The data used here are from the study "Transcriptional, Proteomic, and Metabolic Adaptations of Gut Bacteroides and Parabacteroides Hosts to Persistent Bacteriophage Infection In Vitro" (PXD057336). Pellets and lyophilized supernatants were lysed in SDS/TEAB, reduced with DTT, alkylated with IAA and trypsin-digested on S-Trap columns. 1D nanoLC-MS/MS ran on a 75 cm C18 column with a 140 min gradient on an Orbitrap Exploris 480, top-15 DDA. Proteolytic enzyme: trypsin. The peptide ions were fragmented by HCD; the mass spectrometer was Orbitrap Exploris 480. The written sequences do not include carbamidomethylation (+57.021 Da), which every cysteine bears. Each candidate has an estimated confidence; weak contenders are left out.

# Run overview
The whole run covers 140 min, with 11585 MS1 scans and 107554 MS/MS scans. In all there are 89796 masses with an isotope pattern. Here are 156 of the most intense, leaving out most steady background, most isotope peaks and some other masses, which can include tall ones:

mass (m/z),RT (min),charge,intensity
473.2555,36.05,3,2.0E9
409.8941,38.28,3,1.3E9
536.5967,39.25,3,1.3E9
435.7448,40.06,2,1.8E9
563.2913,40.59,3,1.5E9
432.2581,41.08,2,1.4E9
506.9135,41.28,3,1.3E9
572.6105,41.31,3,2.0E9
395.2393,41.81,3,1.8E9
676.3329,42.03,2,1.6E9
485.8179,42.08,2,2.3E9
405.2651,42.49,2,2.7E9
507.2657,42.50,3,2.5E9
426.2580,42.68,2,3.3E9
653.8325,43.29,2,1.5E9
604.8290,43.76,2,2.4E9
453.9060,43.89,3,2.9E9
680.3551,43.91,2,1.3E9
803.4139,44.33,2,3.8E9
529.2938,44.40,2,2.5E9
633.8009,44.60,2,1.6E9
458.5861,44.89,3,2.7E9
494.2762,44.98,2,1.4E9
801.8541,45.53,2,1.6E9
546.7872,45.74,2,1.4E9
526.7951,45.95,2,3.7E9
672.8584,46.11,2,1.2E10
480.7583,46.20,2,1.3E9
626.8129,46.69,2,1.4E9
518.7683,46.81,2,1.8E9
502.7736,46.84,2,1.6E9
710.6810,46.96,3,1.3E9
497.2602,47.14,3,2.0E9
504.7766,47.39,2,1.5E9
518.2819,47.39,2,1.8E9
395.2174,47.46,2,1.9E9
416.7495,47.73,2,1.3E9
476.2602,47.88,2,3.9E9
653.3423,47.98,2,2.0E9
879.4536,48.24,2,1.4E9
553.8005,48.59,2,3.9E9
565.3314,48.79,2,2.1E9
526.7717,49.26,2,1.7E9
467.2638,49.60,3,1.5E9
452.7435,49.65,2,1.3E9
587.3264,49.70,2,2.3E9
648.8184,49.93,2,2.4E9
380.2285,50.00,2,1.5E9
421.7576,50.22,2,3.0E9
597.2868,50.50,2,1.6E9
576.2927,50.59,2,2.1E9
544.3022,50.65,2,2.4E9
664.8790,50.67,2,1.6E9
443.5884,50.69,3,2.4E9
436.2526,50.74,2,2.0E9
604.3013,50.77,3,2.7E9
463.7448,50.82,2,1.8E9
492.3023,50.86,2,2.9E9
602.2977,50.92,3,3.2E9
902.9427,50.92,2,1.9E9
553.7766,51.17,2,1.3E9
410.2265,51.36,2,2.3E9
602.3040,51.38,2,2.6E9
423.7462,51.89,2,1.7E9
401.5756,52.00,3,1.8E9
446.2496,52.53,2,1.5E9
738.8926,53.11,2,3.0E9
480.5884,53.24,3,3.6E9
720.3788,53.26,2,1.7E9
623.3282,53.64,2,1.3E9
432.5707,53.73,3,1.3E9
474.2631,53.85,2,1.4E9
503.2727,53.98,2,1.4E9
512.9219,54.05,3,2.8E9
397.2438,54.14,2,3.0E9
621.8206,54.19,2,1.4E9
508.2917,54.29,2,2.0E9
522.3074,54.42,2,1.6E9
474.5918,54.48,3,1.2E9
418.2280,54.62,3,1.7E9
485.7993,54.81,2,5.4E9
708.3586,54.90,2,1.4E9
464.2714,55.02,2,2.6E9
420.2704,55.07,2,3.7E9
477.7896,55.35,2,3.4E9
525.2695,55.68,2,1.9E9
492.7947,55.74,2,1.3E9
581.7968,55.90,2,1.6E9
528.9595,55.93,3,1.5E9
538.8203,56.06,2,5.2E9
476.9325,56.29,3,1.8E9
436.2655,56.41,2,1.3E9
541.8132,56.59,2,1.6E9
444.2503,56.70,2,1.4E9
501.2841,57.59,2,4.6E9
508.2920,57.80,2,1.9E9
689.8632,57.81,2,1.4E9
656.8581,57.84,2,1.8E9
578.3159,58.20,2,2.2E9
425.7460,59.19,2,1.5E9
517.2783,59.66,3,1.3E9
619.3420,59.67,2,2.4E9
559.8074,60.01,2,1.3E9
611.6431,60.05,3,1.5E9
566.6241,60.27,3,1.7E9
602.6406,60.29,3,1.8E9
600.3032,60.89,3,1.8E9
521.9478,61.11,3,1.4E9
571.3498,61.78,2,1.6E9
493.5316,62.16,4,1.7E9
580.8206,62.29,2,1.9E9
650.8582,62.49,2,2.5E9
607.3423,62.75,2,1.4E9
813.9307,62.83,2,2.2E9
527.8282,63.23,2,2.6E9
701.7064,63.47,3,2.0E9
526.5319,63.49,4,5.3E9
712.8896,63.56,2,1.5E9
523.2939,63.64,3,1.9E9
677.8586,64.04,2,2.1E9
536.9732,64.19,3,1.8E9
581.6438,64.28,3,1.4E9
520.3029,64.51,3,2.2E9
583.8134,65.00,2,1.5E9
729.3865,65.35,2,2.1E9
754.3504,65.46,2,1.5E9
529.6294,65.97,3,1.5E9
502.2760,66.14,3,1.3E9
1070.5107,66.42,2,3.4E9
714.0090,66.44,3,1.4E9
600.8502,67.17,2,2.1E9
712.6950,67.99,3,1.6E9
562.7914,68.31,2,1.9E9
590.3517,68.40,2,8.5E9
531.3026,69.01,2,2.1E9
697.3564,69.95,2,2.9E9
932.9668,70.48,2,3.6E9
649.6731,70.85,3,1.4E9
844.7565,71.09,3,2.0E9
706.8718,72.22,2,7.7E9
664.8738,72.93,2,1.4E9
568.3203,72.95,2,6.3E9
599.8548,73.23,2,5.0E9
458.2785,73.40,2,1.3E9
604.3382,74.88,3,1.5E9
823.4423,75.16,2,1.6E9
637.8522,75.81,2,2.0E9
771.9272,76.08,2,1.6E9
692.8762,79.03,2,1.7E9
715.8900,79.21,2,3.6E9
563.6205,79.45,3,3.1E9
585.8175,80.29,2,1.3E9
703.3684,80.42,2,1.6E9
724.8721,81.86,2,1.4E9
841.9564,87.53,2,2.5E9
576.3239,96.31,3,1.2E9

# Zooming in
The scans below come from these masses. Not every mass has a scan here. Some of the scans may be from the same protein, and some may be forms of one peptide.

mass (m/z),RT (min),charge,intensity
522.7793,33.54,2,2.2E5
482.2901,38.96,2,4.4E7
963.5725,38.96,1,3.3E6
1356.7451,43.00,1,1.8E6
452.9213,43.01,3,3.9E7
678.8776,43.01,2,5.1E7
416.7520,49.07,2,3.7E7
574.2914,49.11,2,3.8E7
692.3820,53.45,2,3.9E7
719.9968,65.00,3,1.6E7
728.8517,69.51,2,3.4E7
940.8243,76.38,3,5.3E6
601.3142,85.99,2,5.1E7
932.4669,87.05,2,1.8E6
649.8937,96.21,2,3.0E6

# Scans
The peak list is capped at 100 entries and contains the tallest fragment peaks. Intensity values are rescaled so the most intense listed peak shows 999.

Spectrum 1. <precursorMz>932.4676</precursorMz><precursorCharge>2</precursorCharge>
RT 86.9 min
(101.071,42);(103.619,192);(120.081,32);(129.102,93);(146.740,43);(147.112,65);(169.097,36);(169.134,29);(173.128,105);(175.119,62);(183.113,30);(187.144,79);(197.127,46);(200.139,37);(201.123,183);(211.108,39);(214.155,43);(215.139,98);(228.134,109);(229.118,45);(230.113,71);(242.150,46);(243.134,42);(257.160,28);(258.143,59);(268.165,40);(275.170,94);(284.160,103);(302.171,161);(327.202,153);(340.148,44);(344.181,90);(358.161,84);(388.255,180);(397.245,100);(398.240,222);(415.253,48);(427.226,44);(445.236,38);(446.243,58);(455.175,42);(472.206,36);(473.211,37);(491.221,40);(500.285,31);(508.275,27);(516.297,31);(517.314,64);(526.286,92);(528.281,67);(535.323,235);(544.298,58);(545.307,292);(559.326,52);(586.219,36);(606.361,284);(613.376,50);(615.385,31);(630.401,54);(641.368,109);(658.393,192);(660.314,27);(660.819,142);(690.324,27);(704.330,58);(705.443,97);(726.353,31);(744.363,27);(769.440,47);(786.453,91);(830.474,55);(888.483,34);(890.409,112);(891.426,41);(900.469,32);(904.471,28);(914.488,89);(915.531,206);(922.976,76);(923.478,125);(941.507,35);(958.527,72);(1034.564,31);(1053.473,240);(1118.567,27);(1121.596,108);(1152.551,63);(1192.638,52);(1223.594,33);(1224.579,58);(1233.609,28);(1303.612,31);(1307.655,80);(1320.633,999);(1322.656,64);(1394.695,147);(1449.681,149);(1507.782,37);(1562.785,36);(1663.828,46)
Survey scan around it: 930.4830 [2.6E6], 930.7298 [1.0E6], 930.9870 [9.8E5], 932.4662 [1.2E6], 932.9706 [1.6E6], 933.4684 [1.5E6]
Marked peaks: 173.128 -> a2; 175.119 -> y1; 183.113 -> b2-H2O; 201.123 -> b2; 268.165 -> internal-PAV; 284.160 -> b3-H2O; 302.171 -> b3; 344.181 -> internal-TLE; 397.245 -> b4-H2O; 415.253 -> b4; 473.211 -> y4-H2O; 491.221 -> y4; 526.286 -> b5-H2O; 544.298 -> b5; 660.819 -> y11(2+); 704.330 -> y6; 890.409 -> y7; 1053.473 -> y8; 1152.551 -> y9; 1223.594 -> y10; 1303.612 -> y11-NH3; 1320.633 -> y11; 1449.681 -> y12; 1663.828 -> y14
Leading candidate: TVTLEPAVYWNVNSDR
Posterior probability: 0.99
Protein: Outer membrane protein beta-barrel domain-containing protein (DW712_14080, A0A414L7W9, Bacteroides intestinalis)
Probably mixed in: EVELSDAYQNTGAQLVK/2 at m/z 932.97, with 147.112 -> y1; 229.118 -> b2; 358.161 -> b3; 615.385 -> y6; 830.474 -> y8; 958.527 -> y9; 1121.596 -> y10; 1192.638 -> y11; 1307.655 -> y12; 1394.695 -> y13; 1507.782 -> y14

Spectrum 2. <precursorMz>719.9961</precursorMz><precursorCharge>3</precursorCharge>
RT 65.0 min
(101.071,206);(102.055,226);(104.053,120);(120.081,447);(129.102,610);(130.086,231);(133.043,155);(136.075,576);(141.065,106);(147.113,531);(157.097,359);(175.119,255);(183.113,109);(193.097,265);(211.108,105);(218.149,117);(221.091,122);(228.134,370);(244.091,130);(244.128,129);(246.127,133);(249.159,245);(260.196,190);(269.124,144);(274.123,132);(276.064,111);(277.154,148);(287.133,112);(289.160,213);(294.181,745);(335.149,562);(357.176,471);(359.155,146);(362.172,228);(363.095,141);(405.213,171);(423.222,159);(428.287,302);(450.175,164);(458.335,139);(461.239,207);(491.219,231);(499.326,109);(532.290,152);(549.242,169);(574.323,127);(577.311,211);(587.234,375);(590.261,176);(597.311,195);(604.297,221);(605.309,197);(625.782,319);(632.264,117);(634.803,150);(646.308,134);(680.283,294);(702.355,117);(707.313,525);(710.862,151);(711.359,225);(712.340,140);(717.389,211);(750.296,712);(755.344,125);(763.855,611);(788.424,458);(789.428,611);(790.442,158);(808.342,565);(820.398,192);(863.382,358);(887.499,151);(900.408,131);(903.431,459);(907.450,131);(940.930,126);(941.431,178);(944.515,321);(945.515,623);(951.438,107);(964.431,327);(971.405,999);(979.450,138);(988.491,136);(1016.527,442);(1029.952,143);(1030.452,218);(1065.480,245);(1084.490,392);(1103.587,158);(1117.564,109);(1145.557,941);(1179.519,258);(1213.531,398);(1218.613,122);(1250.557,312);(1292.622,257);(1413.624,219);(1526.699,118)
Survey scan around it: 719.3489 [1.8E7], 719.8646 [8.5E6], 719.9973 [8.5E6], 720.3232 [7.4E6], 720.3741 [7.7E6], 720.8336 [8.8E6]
Marked peaks: 129.102 -> a2; 133.043 -> imm(C(cam)); 136.075 -> imm(Y); 157.097 -> b2; 175.119 -> y1; 244.128 -> b3; 269.124 -> internal-ANT-H2O; 287.133 -> internal-ANT; 335.149 -> y2; 359.155 -> b4; 363.095 -> internal-SDC; 450.175 -> y3; 587.234 -> y4; 590.261 -> y9(2+); 625.782 -> y10(2+); 632.264 -> b6; 707.313 -> y11(2+); 750.296 -> y5; 755.344 -> y12-NH3(2+); 763.855 -> y12(2+); 820.398 -> y13(2+); 863.382 -> y6; 900.408 -> y14(2+); 964.431 -> y7; 979.450 -> b9; 1029.952 -> y17(2+); 1030.452 -> y17(2+) isotope; 1065.480 -> y8; 1179.519 -> y9; 1250.557 -> y10; 1413.624 -> y11; 1526.699 -> y12
Leading candidate: VGSDCILYANTTIYHDCR
Posterior probability: 0.99
Protein: UDP-3-O-acylglucosamine N-acyltransferase (lpxD, A0A3E4KUS0, Bacteroides intestinalis)
Probably mixed in: FRLDNQEIEFK/2 at m/z 719.87, with 147.113 -> y1; 294.181 -> y2; 423.222 -> y3; 532.290 -> b4; 903.431 -> b7; 907.450 -> y7; 1145.557 -> b9; 1292.622 -> b10

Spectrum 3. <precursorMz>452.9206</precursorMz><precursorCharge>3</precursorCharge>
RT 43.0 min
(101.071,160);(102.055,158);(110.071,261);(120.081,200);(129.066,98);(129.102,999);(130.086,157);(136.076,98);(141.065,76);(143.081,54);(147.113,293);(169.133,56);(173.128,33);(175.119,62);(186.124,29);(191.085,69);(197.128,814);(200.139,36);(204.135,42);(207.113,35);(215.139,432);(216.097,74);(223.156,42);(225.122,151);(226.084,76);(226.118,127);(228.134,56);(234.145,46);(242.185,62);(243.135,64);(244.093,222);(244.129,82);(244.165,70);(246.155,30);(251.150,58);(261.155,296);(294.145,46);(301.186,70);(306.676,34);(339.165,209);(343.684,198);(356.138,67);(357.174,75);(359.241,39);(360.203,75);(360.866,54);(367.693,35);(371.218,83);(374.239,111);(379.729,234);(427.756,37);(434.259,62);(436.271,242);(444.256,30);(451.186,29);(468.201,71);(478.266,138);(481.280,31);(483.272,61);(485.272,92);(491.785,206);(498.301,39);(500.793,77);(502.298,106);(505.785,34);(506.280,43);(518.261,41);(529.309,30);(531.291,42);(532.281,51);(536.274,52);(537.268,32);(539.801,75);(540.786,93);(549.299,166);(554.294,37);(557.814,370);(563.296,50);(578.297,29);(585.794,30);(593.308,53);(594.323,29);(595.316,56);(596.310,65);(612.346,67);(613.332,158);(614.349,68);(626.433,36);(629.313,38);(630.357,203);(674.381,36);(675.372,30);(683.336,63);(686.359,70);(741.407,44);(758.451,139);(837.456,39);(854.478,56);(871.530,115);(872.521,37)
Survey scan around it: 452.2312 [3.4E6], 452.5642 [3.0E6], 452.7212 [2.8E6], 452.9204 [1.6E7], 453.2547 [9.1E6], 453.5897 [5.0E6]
Marked peaks: 101.071 -> imm(Q); 102.055 -> a1; 129.102 -> y1-H2O; 130.086 -> y1-NH3; 147.113 -> y1; 200.139 -> internal-LN-CO; 215.139 -> a2; 216.097 -> internal-NE-CO; 225.122 -> b2-H2O; 228.134 -> internal-LN; 242.185 -> internal-LK; 243.135 -> b2; 244.093 -> internal-NE; 244.129 -> y2-NH3; 261.155 -> y2; 339.165 -> b3-H2O; 357.174 -> b3; 371.218 -> y6-NH3(2+); 374.239 -> y3; 379.729 -> y6(2+); 427.756 -> y7-NH3(2+); 436.271 -> y7(2+); 485.272 -> y4-NH3; 491.785 -> y8-H2O(2+); 498.301 -> internal-LKQQ; 500.793 -> y8(2+); 502.298 -> y4; 539.801 -> b9-H2O(2+); 549.299 -> y9-NH3(2+); 557.814 -> y9(2+); 613.332 -> y5-NH3; 630.357 -> y5; 758.451 -> y6; 871.530 -> y7
Leading candidate: ELNELKQQINK
Posterior probability: 0.99
Protein: UDP-3-O-acylglucosamine N-acyltransferase (lpxD, A0A3E4KUS0, Bacteroides intestinalis)

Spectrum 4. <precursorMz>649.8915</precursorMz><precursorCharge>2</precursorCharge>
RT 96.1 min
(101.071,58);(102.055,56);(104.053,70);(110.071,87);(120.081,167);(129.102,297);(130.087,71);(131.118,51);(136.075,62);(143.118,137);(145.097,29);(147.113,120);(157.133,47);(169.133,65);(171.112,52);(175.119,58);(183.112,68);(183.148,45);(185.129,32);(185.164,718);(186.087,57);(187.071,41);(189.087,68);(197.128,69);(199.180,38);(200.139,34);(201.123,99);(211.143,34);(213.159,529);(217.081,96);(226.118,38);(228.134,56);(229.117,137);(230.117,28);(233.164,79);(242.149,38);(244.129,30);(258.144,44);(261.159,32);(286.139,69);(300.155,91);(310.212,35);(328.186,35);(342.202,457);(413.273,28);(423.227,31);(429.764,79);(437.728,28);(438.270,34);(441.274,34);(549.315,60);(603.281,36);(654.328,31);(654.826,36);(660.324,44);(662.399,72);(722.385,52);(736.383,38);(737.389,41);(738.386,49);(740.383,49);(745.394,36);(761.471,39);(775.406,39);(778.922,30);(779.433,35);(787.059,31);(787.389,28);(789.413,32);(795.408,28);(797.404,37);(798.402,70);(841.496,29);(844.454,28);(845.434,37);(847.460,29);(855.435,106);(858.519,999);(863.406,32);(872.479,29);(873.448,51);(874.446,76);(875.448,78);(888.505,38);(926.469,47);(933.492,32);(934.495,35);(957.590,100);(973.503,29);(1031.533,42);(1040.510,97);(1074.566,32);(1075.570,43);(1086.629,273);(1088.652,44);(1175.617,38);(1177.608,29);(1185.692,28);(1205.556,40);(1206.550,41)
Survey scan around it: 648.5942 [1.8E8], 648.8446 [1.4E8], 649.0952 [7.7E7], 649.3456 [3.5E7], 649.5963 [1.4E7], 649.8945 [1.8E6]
Marked peaks: 102.055 -> imm(E); 120.081 -> imm(F); 169.133 -> internal-VP-CO; 175.119 -> y1; 185.164 -> a2; 197.128 -> internal-VP; 200.139 -> internal-IN-CO; 201.123 -> internal-VE-CO; 213.159 -> b2; 228.134 -> internal-IN; 229.117 -> internal-VE; 233.164 -> internal-IF-CO; 261.159 -> internal-IF; 310.212 -> internal-PVI; 328.186 -> internal-VEV; 342.202 -> b3; 413.273 -> a4; 429.764 -> y7(2+); 441.274 -> b4; 549.315 -> y4; 662.399 -> y5; 761.471 -> y6; 841.496 -> y7-NH3; 858.519 -> y7; 957.590 -> y8; 1086.629 -> y9; 1185.692 -> y10
Leading candidate: IVEVPVIFINR
Posterior probability: 0.99
Protein: Undecaprenyl-phosphate mannosyltransferase (BILFYP9_01261, A0A6N2ST69, Bacteroides intestinalis)

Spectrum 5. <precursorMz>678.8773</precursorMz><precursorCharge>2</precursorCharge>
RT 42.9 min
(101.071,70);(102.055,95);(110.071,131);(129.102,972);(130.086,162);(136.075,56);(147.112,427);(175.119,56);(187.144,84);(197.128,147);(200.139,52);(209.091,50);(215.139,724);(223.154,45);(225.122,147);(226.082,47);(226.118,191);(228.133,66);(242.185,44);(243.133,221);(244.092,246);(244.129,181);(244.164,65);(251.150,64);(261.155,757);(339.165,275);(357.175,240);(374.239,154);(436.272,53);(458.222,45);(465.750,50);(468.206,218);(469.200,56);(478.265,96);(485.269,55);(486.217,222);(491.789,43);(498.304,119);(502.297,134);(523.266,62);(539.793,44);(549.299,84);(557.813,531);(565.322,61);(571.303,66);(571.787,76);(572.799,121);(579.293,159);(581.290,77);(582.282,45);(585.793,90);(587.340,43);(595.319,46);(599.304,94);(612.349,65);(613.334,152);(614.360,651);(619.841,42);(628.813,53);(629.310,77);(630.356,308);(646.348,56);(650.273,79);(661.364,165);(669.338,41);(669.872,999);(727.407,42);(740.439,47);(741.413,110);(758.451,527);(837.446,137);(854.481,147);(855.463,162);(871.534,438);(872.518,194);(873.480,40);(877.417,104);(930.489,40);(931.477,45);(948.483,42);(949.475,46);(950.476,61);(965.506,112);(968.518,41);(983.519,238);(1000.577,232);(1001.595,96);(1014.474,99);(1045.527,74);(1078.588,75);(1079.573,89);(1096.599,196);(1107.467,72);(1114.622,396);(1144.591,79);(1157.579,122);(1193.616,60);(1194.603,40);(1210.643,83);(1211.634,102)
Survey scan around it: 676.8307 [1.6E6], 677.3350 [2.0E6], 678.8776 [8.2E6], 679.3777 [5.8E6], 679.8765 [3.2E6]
The same neutral mass as scan 3, in a different charge state and at about the same time. The peaks in common include that scan's y2, y3, y4, y5, y6, y7, y7(2+) and y9(2+).
Marked peaks: 101.071 -> imm(Q); 102.055 -> a1; 129.102 -> y1-H2O; 130.086 -> y1-NH3; 147.112 -> y1; 200.139 -> internal-LN-CO; 215.139 -> a2; 225.122 -> b2-H2O; 226.082 -> internal-NE-H2O; 228.133 -> internal-LN; 242.185 -> internal-LK; 243.133 -> b2; 244.092 -> internal-NE; 244.129 -> y2-NH3; 261.155 -> y2; 339.165 -> b3-H2O; 357.175 -> b3; 374.239 -> y3; 436.272 -> y7(2+); 458.222 -> a4; 468.206 -> b4-H2O; 485.269 -> y4-NH3; 486.217 -> b4; 491.789 -> y8-H2O(2+); 498.304 -> internal-LKQQ; 502.297 -> y4; 539.793 -> b9-H2O(2+); 549.299 -> y9-NH3(2+); 557.813 -> y9(2+); 581.290 -> b5-H2O; 582.282 -> b5-NH3; 599.304 -> b5; 613.334 -> y5-NH3; 614.360 -> y10(2+); 630.356 -> y5; 669.872 -> precursor-H2O(2+); 727.407 -> b6; 758.451 -> y6; 837.446 -> b7-H2O; 855.463 -> b7; 871.534 -> y7; 965.506 -> b8-H2O; 983.519 -> b8; 1000.577 -> y8; 1078.588 -> b9-H2O; 1079.573 -> b9-NH3; 1096.599 -> b9; 1114.622 -> y9; 1193.616 -> b10-NH3; 1210.643 -> b10
Leading candidate: ELNELKQQINK
Posterior probability: 0.99
Protein: UDP-3-O-acylglucosamine N-acyltransferase (lpxD, A0A3E4KUS0, Bacteroides intestinalis)

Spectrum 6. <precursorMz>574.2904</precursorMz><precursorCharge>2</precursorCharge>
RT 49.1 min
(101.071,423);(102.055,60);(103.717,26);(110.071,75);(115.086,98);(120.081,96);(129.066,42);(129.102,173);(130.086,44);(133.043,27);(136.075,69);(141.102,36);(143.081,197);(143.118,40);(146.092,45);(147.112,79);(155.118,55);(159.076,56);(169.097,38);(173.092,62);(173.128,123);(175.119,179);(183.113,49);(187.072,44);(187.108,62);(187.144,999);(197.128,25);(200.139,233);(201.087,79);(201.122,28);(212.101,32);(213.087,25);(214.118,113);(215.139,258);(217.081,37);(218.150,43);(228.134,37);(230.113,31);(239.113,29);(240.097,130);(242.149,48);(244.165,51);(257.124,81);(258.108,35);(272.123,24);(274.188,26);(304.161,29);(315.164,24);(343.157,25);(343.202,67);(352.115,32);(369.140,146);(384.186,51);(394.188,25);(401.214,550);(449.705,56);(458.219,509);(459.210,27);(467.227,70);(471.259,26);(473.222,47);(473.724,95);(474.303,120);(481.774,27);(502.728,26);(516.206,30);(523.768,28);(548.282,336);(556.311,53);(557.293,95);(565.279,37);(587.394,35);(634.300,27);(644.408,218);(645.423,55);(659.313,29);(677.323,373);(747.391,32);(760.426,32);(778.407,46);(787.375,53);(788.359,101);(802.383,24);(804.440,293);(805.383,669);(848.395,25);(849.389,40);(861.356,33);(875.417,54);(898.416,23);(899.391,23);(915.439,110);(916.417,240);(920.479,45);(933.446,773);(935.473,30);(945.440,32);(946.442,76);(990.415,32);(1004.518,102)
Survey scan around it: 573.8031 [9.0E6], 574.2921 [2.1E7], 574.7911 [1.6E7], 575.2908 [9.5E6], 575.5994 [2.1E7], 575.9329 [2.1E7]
Marked peaks: 101.071 -> imm(Q); 102.055 -> imm(E); 120.081 -> imm(F); 175.119 -> y1; 187.144 -> a2; 197.128 -> b2-H2O; 215.139 -> b2; 230.113 -> internal-QE-CO; 240.097 -> internal-QE-H2O; 242.149 -> internal-LQ; 257.124 -> internal-QQ; 258.108 -> internal-QE; 304.161 -> y2; 343.202 -> b3; 384.186 -> y3-NH3; 394.188 -> y6-H2O(2+); 401.214 -> y3; 458.219 -> y7-H2O(2+); 467.227 -> y7(2+); 471.259 -> b4; 523.768 -> y8(2+); 548.282 -> y4; 565.279 -> precursor-H2O(2+); 659.313 -> y5-H2O; 677.323 -> y5; 787.375 -> y6-H2O; 788.359 -> y6-NH3; 805.383 -> y6; 915.439 -> y7-H2O; 916.417 -> y7-NH3; 933.446 -> y7
Leading candidate: TLQQEFPER
Posterior probability: 0.99
Protein: Undecaprenyl-phosphate mannosyltransferase (BILFYP9_01261, A0A6N2ST69, Bacteroides intestinalis)
Probably mixed in: AAAECGITVVR/2 at m/z 573.80, with 143.081 -> b2; 214.118 -> b3; 274.188 -> y2; 474.303 -> y4; 644.408 -> y6; 804.440 -> y7; 1004.518 -> y9

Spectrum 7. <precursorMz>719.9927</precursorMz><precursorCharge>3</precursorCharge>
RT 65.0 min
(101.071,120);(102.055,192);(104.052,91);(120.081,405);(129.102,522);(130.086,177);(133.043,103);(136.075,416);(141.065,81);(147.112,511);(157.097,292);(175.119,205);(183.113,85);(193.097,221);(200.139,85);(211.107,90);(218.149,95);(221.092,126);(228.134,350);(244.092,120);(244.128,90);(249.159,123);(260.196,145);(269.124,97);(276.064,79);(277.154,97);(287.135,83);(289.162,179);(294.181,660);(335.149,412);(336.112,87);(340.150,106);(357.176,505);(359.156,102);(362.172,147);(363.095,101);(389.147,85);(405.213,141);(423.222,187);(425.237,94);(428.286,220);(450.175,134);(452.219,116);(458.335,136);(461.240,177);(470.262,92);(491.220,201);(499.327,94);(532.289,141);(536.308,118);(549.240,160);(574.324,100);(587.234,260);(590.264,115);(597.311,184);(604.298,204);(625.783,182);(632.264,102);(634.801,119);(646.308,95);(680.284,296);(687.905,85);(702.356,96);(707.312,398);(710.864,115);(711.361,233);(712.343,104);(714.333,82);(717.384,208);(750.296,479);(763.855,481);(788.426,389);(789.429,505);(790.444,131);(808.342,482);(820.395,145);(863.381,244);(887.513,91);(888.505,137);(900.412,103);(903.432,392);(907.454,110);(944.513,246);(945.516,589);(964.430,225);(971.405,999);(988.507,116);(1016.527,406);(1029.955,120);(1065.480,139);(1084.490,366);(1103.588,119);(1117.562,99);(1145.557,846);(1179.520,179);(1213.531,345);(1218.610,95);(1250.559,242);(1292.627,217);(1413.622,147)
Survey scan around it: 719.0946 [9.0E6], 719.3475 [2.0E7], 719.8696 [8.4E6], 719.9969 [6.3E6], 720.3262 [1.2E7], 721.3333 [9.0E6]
Same precursor as scan 2 and at about the same time. Recurring here: that scan's y10, y10(2+), y11, y11(2+), y12(2+), y13(2+), y14(2+) and y17(2+).
Marked peaks: 129.102 -> a2; 133.043 -> imm(C(cam)); 136.075 -> imm(Y); 157.097 -> b2; 175.119 -> y1; 244.128 -> b3; 269.124 -> internal-ANT-H2O; 287.135 -> internal-ANT; 335.149 -> y2; 359.156 -> b4; 363.095 -> internal-SDC; 389.147 -> internal-DCI; 450.175 -> y3; 587.234 -> y4; 590.264 -> y9(2+); 625.783 -> y10(2+); 632.264 -> b6; 707.312 -> y11(2+); 750.296 -> y5; 763.855 -> y12(2+); 820.395 -> y13(2+); 863.381 -> y6; 900.412 -> y14(2+); 964.430 -> y7; 1029.955 -> y17(2+); 1065.480 -> y8; 1179.520 -> y9; 1250.559 -> y10; 1413.622 -> y11
Leading candidate: VGSDCILYANTTIYHDCR
Posterior probability: 0.99
Protein: UDP-3-O-acylglucosamine N-acyltransferase (lpxD, A0A3E4KUS0, Bacteroides intestinalis)
Probably mixed in: FRLDNQEIEFK/2 at m/z 719.87, with 147.112 -> y1; 294.181 -> y2; 423.222 -> y3; 532.289 -> b4; 536.308 -> y4; 903.432 -> b7; 907.454 -> y7; 1145.557 -> b9; 1292.627 -> b10

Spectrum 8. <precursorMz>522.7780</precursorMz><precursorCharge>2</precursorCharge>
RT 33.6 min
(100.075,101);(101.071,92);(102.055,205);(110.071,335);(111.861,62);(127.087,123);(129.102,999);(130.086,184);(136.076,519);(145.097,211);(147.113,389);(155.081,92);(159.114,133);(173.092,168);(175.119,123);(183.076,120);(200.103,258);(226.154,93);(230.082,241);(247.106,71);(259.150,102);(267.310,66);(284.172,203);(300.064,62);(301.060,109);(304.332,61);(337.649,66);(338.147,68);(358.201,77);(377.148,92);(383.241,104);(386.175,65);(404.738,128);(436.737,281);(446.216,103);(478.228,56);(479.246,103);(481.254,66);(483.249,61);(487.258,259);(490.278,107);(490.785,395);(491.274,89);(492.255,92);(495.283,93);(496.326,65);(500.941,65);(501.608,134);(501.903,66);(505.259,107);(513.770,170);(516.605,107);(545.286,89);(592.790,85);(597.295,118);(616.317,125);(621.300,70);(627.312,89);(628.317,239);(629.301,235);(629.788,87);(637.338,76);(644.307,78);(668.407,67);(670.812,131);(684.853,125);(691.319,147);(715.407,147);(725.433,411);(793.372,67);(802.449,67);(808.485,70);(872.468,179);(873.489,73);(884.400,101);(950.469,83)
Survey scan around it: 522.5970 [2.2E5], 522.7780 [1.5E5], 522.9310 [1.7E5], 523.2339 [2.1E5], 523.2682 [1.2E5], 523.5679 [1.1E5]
Marked peaks: 110.071 -> imm(H); 129.102 -> y1-H2O; 130.086 -> y1-NH3; 145.097 -> a2; 147.113 -> y1; 155.081 -> b2-H2O; 173.092 -> b2; 284.172 -> y2; 377.148 -> b4; 383.241 -> y3; 404.738 -> y8-CH4SO(2+); 436.737 -> y8(2+); 487.258 -> y9(2+); 496.326 -> y4; 513.770 -> precursor-H2O(2+); 644.307 -> b7-H2O; 668.407 -> y6; 725.433 -> y7; 872.468 -> y8
Leading candidate: ATM[Oxidation]GATIVHK
Posterior probability: 0.99
Protein: UDP-3-O-acylglucosamine N-acyltransferase (lpxD, A0A3E4KUS0, Bacteroides intestinalis)

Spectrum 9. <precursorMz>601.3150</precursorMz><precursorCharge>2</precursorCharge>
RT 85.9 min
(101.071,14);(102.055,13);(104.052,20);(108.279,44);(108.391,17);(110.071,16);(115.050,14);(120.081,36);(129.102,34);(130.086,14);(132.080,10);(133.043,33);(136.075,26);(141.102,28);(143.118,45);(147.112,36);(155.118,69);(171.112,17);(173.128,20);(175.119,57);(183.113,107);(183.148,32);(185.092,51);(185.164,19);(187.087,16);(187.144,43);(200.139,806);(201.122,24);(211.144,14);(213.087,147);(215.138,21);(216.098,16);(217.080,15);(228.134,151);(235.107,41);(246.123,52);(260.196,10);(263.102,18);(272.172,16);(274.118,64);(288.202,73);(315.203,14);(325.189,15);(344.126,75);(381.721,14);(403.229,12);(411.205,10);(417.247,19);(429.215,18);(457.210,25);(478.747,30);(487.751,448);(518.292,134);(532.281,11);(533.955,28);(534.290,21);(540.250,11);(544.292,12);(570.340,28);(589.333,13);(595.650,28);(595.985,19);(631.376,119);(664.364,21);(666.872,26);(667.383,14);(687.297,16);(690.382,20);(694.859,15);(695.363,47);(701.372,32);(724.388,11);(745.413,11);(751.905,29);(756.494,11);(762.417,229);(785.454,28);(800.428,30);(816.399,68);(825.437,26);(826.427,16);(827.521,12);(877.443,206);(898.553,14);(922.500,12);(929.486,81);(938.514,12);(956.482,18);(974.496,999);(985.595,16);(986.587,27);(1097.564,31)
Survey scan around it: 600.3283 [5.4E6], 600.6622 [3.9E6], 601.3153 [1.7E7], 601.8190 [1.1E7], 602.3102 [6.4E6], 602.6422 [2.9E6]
Marked peaks: 102.055 -> imm(E); 104.052 -> imm(M); 175.119 -> y1; 183.148 -> internal-LP-CO; 185.092 -> internal-PD-CO; 187.144 -> internal-LT-CO; 200.139 -> a2; 211.144 -> internal-LP; 213.087 -> internal-PD; 215.138 -> internal-LT; 228.134 -> b2; 288.202 -> y2; 325.189 -> b3; 344.126 -> internal-PDM; 417.247 -> y3; 457.210 -> internal-LPDM; 478.747 -> y8-H2O(2+); 487.751 -> y8(2+); 518.292 -> y4; 544.292 -> y9(2+); 631.376 -> y5; 687.297 -> internal-PDMLTE; 762.417 -> y6; 877.443 -> y7; 956.482 -> y8-H2O; 974.496 -> y8
Leading candidate: NLPDMLTELR
Posterior probability: 0.99
Protein: UDP-3-O-acylglucosamine N-acyltransferase (lpxD, A0A3E4KUS0, Bacteroides intestinalis)

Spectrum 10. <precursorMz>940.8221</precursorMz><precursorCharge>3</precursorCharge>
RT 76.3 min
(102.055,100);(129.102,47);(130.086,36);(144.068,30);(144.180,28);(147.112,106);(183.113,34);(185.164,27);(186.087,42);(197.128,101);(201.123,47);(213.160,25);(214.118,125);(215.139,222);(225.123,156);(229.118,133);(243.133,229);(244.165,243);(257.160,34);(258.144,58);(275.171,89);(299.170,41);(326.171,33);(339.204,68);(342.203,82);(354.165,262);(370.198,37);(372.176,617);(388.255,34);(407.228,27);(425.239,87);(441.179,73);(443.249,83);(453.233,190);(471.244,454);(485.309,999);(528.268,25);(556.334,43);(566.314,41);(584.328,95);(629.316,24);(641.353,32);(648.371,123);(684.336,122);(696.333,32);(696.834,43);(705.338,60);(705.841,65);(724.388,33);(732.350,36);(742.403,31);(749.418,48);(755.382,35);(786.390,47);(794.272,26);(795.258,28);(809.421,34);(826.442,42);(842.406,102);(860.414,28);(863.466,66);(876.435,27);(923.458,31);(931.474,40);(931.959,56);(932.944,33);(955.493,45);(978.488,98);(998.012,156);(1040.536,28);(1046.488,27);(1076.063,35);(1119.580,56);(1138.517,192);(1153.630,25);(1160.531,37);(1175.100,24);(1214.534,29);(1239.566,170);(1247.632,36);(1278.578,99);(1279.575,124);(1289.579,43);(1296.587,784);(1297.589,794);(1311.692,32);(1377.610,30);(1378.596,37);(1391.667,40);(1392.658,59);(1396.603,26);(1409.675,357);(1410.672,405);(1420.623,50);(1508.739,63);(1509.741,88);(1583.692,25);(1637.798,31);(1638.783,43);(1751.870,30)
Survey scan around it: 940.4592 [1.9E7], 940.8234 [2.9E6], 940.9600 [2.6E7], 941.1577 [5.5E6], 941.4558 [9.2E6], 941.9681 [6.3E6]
Marked peaks: 129.102 -> y1-H2O; 130.086 -> y1-NH3; 147.112 -> y1; 214.118 -> b2; 244.165 -> y2; 684.336 -> y6; 809.421 -> b9-NH3; 826.442 -> b9; 842.406 -> y8; 955.493 -> y9; 998.012 -> y19(2+); 1076.063 -> y21(2+); 1119.580 -> y22(2+); 1247.632 -> y25(2+)
Leading candidate: VNLGAQSGVPSNIKDGSQLIGTPPMDPK
Posterior probability: 0.90
Protein: UDP-3-O-acylglucosamine N-acyltransferase (lpxD, A0A3E4KUS0, Bacteroides intestinalis)
Probably mixed in: EIEVLGTCDNTYPLQK/2 at m/z 940.46, with 243.133 -> b2; 275.171 -> y2; 372.176 -> b3; 388.255 -> y3; 471.244 -> b4; 485.309 -> y4; 584.328 -> b5; 641.353 -> b6; 648.371 -> y5; 749.418 -> y6; 863.466 -> y7; 978.488 -> y8; 1138.517 -> y9; 1239.566 -> y10; 1296.587 -> y11; 1409.675 -> y12; 1508.739 -> y13

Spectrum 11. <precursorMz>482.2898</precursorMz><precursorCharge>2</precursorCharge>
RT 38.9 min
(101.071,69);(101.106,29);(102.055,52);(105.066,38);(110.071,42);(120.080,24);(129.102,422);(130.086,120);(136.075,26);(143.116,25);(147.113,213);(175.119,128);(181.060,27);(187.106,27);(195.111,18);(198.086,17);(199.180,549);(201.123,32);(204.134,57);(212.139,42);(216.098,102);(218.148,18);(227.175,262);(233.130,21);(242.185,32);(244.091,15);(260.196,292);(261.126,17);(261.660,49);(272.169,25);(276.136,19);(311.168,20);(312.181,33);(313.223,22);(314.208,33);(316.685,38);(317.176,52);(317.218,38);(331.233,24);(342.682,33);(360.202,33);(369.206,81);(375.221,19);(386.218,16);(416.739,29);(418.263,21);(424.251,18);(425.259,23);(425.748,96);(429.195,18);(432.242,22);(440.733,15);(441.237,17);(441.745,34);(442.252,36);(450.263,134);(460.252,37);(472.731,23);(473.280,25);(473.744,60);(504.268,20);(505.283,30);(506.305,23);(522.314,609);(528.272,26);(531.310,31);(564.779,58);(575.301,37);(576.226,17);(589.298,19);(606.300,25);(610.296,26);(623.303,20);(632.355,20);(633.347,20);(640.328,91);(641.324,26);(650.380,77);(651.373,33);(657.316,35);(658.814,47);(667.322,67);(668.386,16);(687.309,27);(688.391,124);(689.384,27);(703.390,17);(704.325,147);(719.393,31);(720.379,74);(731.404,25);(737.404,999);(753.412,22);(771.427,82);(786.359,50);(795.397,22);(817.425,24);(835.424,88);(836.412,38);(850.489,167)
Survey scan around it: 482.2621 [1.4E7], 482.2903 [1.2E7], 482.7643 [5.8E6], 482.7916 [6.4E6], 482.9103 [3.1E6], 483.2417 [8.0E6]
Marked peaks: 101.071 -> imm(Q); 110.071 -> imm(H); 175.119 -> y1; 198.086 -> internal-SQ-H2O; 199.180 -> a2; 201.123 -> internal-LS; 216.098 -> internal-SQ; 227.175 -> b2; 261.660 -> y4(2+); 312.181 -> y2; 314.208 -> b3; 317.176 -> y5-NH3(2+); 360.202 -> y6-H2O(2+); 369.206 -> y6(2+); 416.739 -> y7-H2O(2+); 424.251 -> b4-H2O; 425.259 -> y3; 425.748 -> y7(2+); 473.280 -> precursor-H2O(2+); 505.283 -> y4-NH3; 522.314 -> y4; 633.347 -> y5-NH3; 719.393 -> y6-H2O; 720.379 -> y6-NH3; 737.404 -> y6; 850.489 -> y7
Leading candidate: ILSQPIHR
Posterior probability: 0.99
Protein: ABC-2 family transporter protein (BILFYP9_00190, A0A6N2XMK2, Bacteroides intestinalis)
Probably mixed in: KM[Oxidation]LAEDLK/2 at m/z 482.26, with 147.113 -> y1; 260.196 -> y2; 276.136 -> b2; 375.221 -> y3; 504.268 -> y4; 575.301 -> y5; 589.298 -> b5; 688.391 -> y6; 704.325 -> b6; 835.424 -> y7

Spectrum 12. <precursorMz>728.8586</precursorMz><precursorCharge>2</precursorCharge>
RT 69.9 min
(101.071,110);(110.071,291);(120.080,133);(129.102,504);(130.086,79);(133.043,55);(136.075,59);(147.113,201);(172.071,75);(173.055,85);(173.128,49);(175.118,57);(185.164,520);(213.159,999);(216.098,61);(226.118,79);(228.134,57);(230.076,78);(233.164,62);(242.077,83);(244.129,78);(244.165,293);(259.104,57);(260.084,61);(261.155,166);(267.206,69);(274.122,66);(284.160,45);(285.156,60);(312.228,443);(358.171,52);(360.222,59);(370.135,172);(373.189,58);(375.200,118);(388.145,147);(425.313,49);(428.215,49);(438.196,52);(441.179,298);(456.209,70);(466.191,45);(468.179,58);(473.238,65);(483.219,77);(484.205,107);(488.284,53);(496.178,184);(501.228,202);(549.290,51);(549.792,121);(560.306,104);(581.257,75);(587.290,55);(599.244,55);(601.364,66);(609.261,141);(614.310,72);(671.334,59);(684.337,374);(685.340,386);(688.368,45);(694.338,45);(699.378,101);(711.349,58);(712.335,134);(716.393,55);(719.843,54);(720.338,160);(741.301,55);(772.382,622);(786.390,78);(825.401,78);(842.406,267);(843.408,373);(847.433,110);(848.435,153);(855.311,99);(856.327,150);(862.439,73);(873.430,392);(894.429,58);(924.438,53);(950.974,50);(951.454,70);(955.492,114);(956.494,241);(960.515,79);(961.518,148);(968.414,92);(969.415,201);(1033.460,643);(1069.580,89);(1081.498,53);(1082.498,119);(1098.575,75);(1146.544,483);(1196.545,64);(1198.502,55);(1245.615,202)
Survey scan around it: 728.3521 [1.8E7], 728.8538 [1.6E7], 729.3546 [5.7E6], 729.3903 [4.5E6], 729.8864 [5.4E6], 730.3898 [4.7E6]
Marked peaks: 101.071 -> imm(Q); 129.102 -> y1-H2O; 130.086 -> y1-NH3; 147.113 -> y1; 173.055 -> b2; 242.077 -> b3-H2O; 244.165 -> y2; 260.084 -> b3; 370.135 -> b4-H2O; 388.145 -> b4; 441.179 -> internal-PPMD; 473.238 -> a5; 483.219 -> b5-H2O; 484.205 -> b5-NH3; 501.228 -> b5; 587.290 -> y5; 614.310 -> b6; 671.334 -> b7; 684.337 -> y6; 685.340 -> y6 isotope; 719.843 -> precursor-NH3(2+); 772.382 -> b8; 842.406 -> y8; 843.408 -> y8 isotope; 955.492 -> y9; 956.494 -> y9 isotope
Leading candidate: DGSQLIGTPPMDPK isolated at M+1
Posterior probability: 0.99
Protein: UDP-3-O-acylglucosamine N-acyltransferase (lpxD, A0A3E4KUS0, Bacteroides intestinalis)

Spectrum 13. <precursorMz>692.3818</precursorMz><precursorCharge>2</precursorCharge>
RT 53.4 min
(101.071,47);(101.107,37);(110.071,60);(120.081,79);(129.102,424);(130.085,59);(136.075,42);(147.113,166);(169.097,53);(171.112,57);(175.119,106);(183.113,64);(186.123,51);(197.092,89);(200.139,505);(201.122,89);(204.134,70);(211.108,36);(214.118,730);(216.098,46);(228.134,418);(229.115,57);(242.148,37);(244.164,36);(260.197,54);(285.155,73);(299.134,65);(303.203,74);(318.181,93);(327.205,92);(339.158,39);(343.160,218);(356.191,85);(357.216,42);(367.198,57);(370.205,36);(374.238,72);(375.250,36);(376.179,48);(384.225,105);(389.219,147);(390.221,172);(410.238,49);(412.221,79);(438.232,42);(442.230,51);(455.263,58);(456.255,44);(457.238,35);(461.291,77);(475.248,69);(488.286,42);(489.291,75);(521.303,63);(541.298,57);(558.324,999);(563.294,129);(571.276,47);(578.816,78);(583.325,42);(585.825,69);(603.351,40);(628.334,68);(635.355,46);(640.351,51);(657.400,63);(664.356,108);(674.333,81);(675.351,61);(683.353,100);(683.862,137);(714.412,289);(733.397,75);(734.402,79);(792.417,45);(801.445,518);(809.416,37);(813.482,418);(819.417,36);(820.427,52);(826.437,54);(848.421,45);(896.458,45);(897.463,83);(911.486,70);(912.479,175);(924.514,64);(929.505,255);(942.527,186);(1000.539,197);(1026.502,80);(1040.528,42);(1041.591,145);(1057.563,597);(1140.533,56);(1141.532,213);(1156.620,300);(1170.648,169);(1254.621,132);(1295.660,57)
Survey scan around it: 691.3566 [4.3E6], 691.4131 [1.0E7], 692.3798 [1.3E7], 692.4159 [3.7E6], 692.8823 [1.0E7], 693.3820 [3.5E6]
Compared with scan 10, this peptide measures about 1436.70 Da lighter. Shared peaks include scan 10's b2, b9 and y1.
Marked peaks: 101.071 -> imm(Q); 101.107 -> imm(K); 129.102 -> y1-H2O; 130.085 -> y1-NH3; 147.113 -> y1; 171.112 -> internal-LG; 186.123 -> a2; 197.092 -> b2-NH3; 200.139 -> internal-NL-CO; 214.118 -> b2; 216.098 -> internal-QS; 228.134 -> internal-NL; 242.148 -> internal-LGA; 260.197 -> y2; 285.155 -> internal-NLG; 299.134 -> internal-PSN; 327.205 -> b3; 356.191 -> internal-NLGA; 357.216 -> y3-NH3; 367.198 -> b4-NH3; 370.205 -> internal-LGAQ; 374.238 -> y3; 384.225 -> b4; 412.221 -> internal-PSNI; 438.232 -> b5-NH3; 455.263 -> b5; 456.255 -> y9-H2O(2+); 541.298 -> y5-NH3; 558.324 -> y5; 583.325 -> b6; 585.825 -> y12(2+); 657.400 -> y6; 683.862 -> precursor-NH3(2+); 714.412 -> y7; 801.445 -> y8; 809.416 -> b9-NH3; 826.437 -> b9; 911.486 -> y9-H2O; 912.479 -> y9-NH3; 929.505 -> y9; 1000.539 -> y10; 1040.528 -> y11-NH3; 1057.563 -> y11; 1170.648 -> y12
Leading candidate: VNLGAQSGVPSNIK
Posterior probability: 0.99
Protein: UDP-3-O-acylglucosamine N-acyltransferase (lpxD, A0A3E4KUS0, Bacteroides intestinalis)

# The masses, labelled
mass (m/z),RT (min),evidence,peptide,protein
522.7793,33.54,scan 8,ATM[Oxidation]GATIVHK,lpxD
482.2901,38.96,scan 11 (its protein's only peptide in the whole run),ILSQPIHR,ABC-2 family transporter protein (A0A6N2XMK2) (rests on one peptide)
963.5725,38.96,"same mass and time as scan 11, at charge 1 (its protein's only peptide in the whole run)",ILSQPIHR,ABC-2 family transporter protein (A0A6N2XMK2) (rests on one peptide)
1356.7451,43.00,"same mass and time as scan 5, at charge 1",ELNELKQQINK,lpxD
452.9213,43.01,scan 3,ELNELKQQINK,lpxD
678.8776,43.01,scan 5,ELNELKQQINK,lpxD
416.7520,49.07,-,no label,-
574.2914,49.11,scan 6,TLQQEFPER,Undecaprenyl-phosphate mannosyltransferase (A0A6N2ST69)
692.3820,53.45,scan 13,VNLGAQSGVPSNIK,lpxD
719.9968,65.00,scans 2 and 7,VGSDCILYANTTIYHDCR,lpxD
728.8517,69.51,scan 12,DGSQLIGTPPMDPK isolated at M+1,lpxD
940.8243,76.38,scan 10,VNLGAQSGVPSNIKDGSQLIGTPPMDPK,lpxD
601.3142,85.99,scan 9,NLPDMLTELR,lpxD
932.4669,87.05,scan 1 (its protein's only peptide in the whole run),TVTLEPAVYWNVNSDR,Outer membrane protein beta-barrel domain-containing protein (A0A414L7W9) (rests on one peptide)
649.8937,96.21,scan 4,IVEVPVIFINR,Undecaprenyl-phosphate mannosyltransferase (A0A6N2ST69)

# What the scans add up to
- Scans 2, 3, 5, 7, 8, 9, 10, 12 and 13: 7 peptides of UDP-3-O-acylglucosamine N-acyltransferase (lpxD, A0A3E4KUS0, Bacteroides intestinalis). These scans cover residues 149-166, 219-228, 284-311, 322-331 and 336-346 of its 346 residues.
- Scans 4 and 6: 2 peptides of Undecaprenyl-phosphate mannosyltransferase (BILFYP9_01261, A0A6N2ST69, Bacteroides intestinalis). These scans cover residues 54-62 and 204-214 of its 252 residues.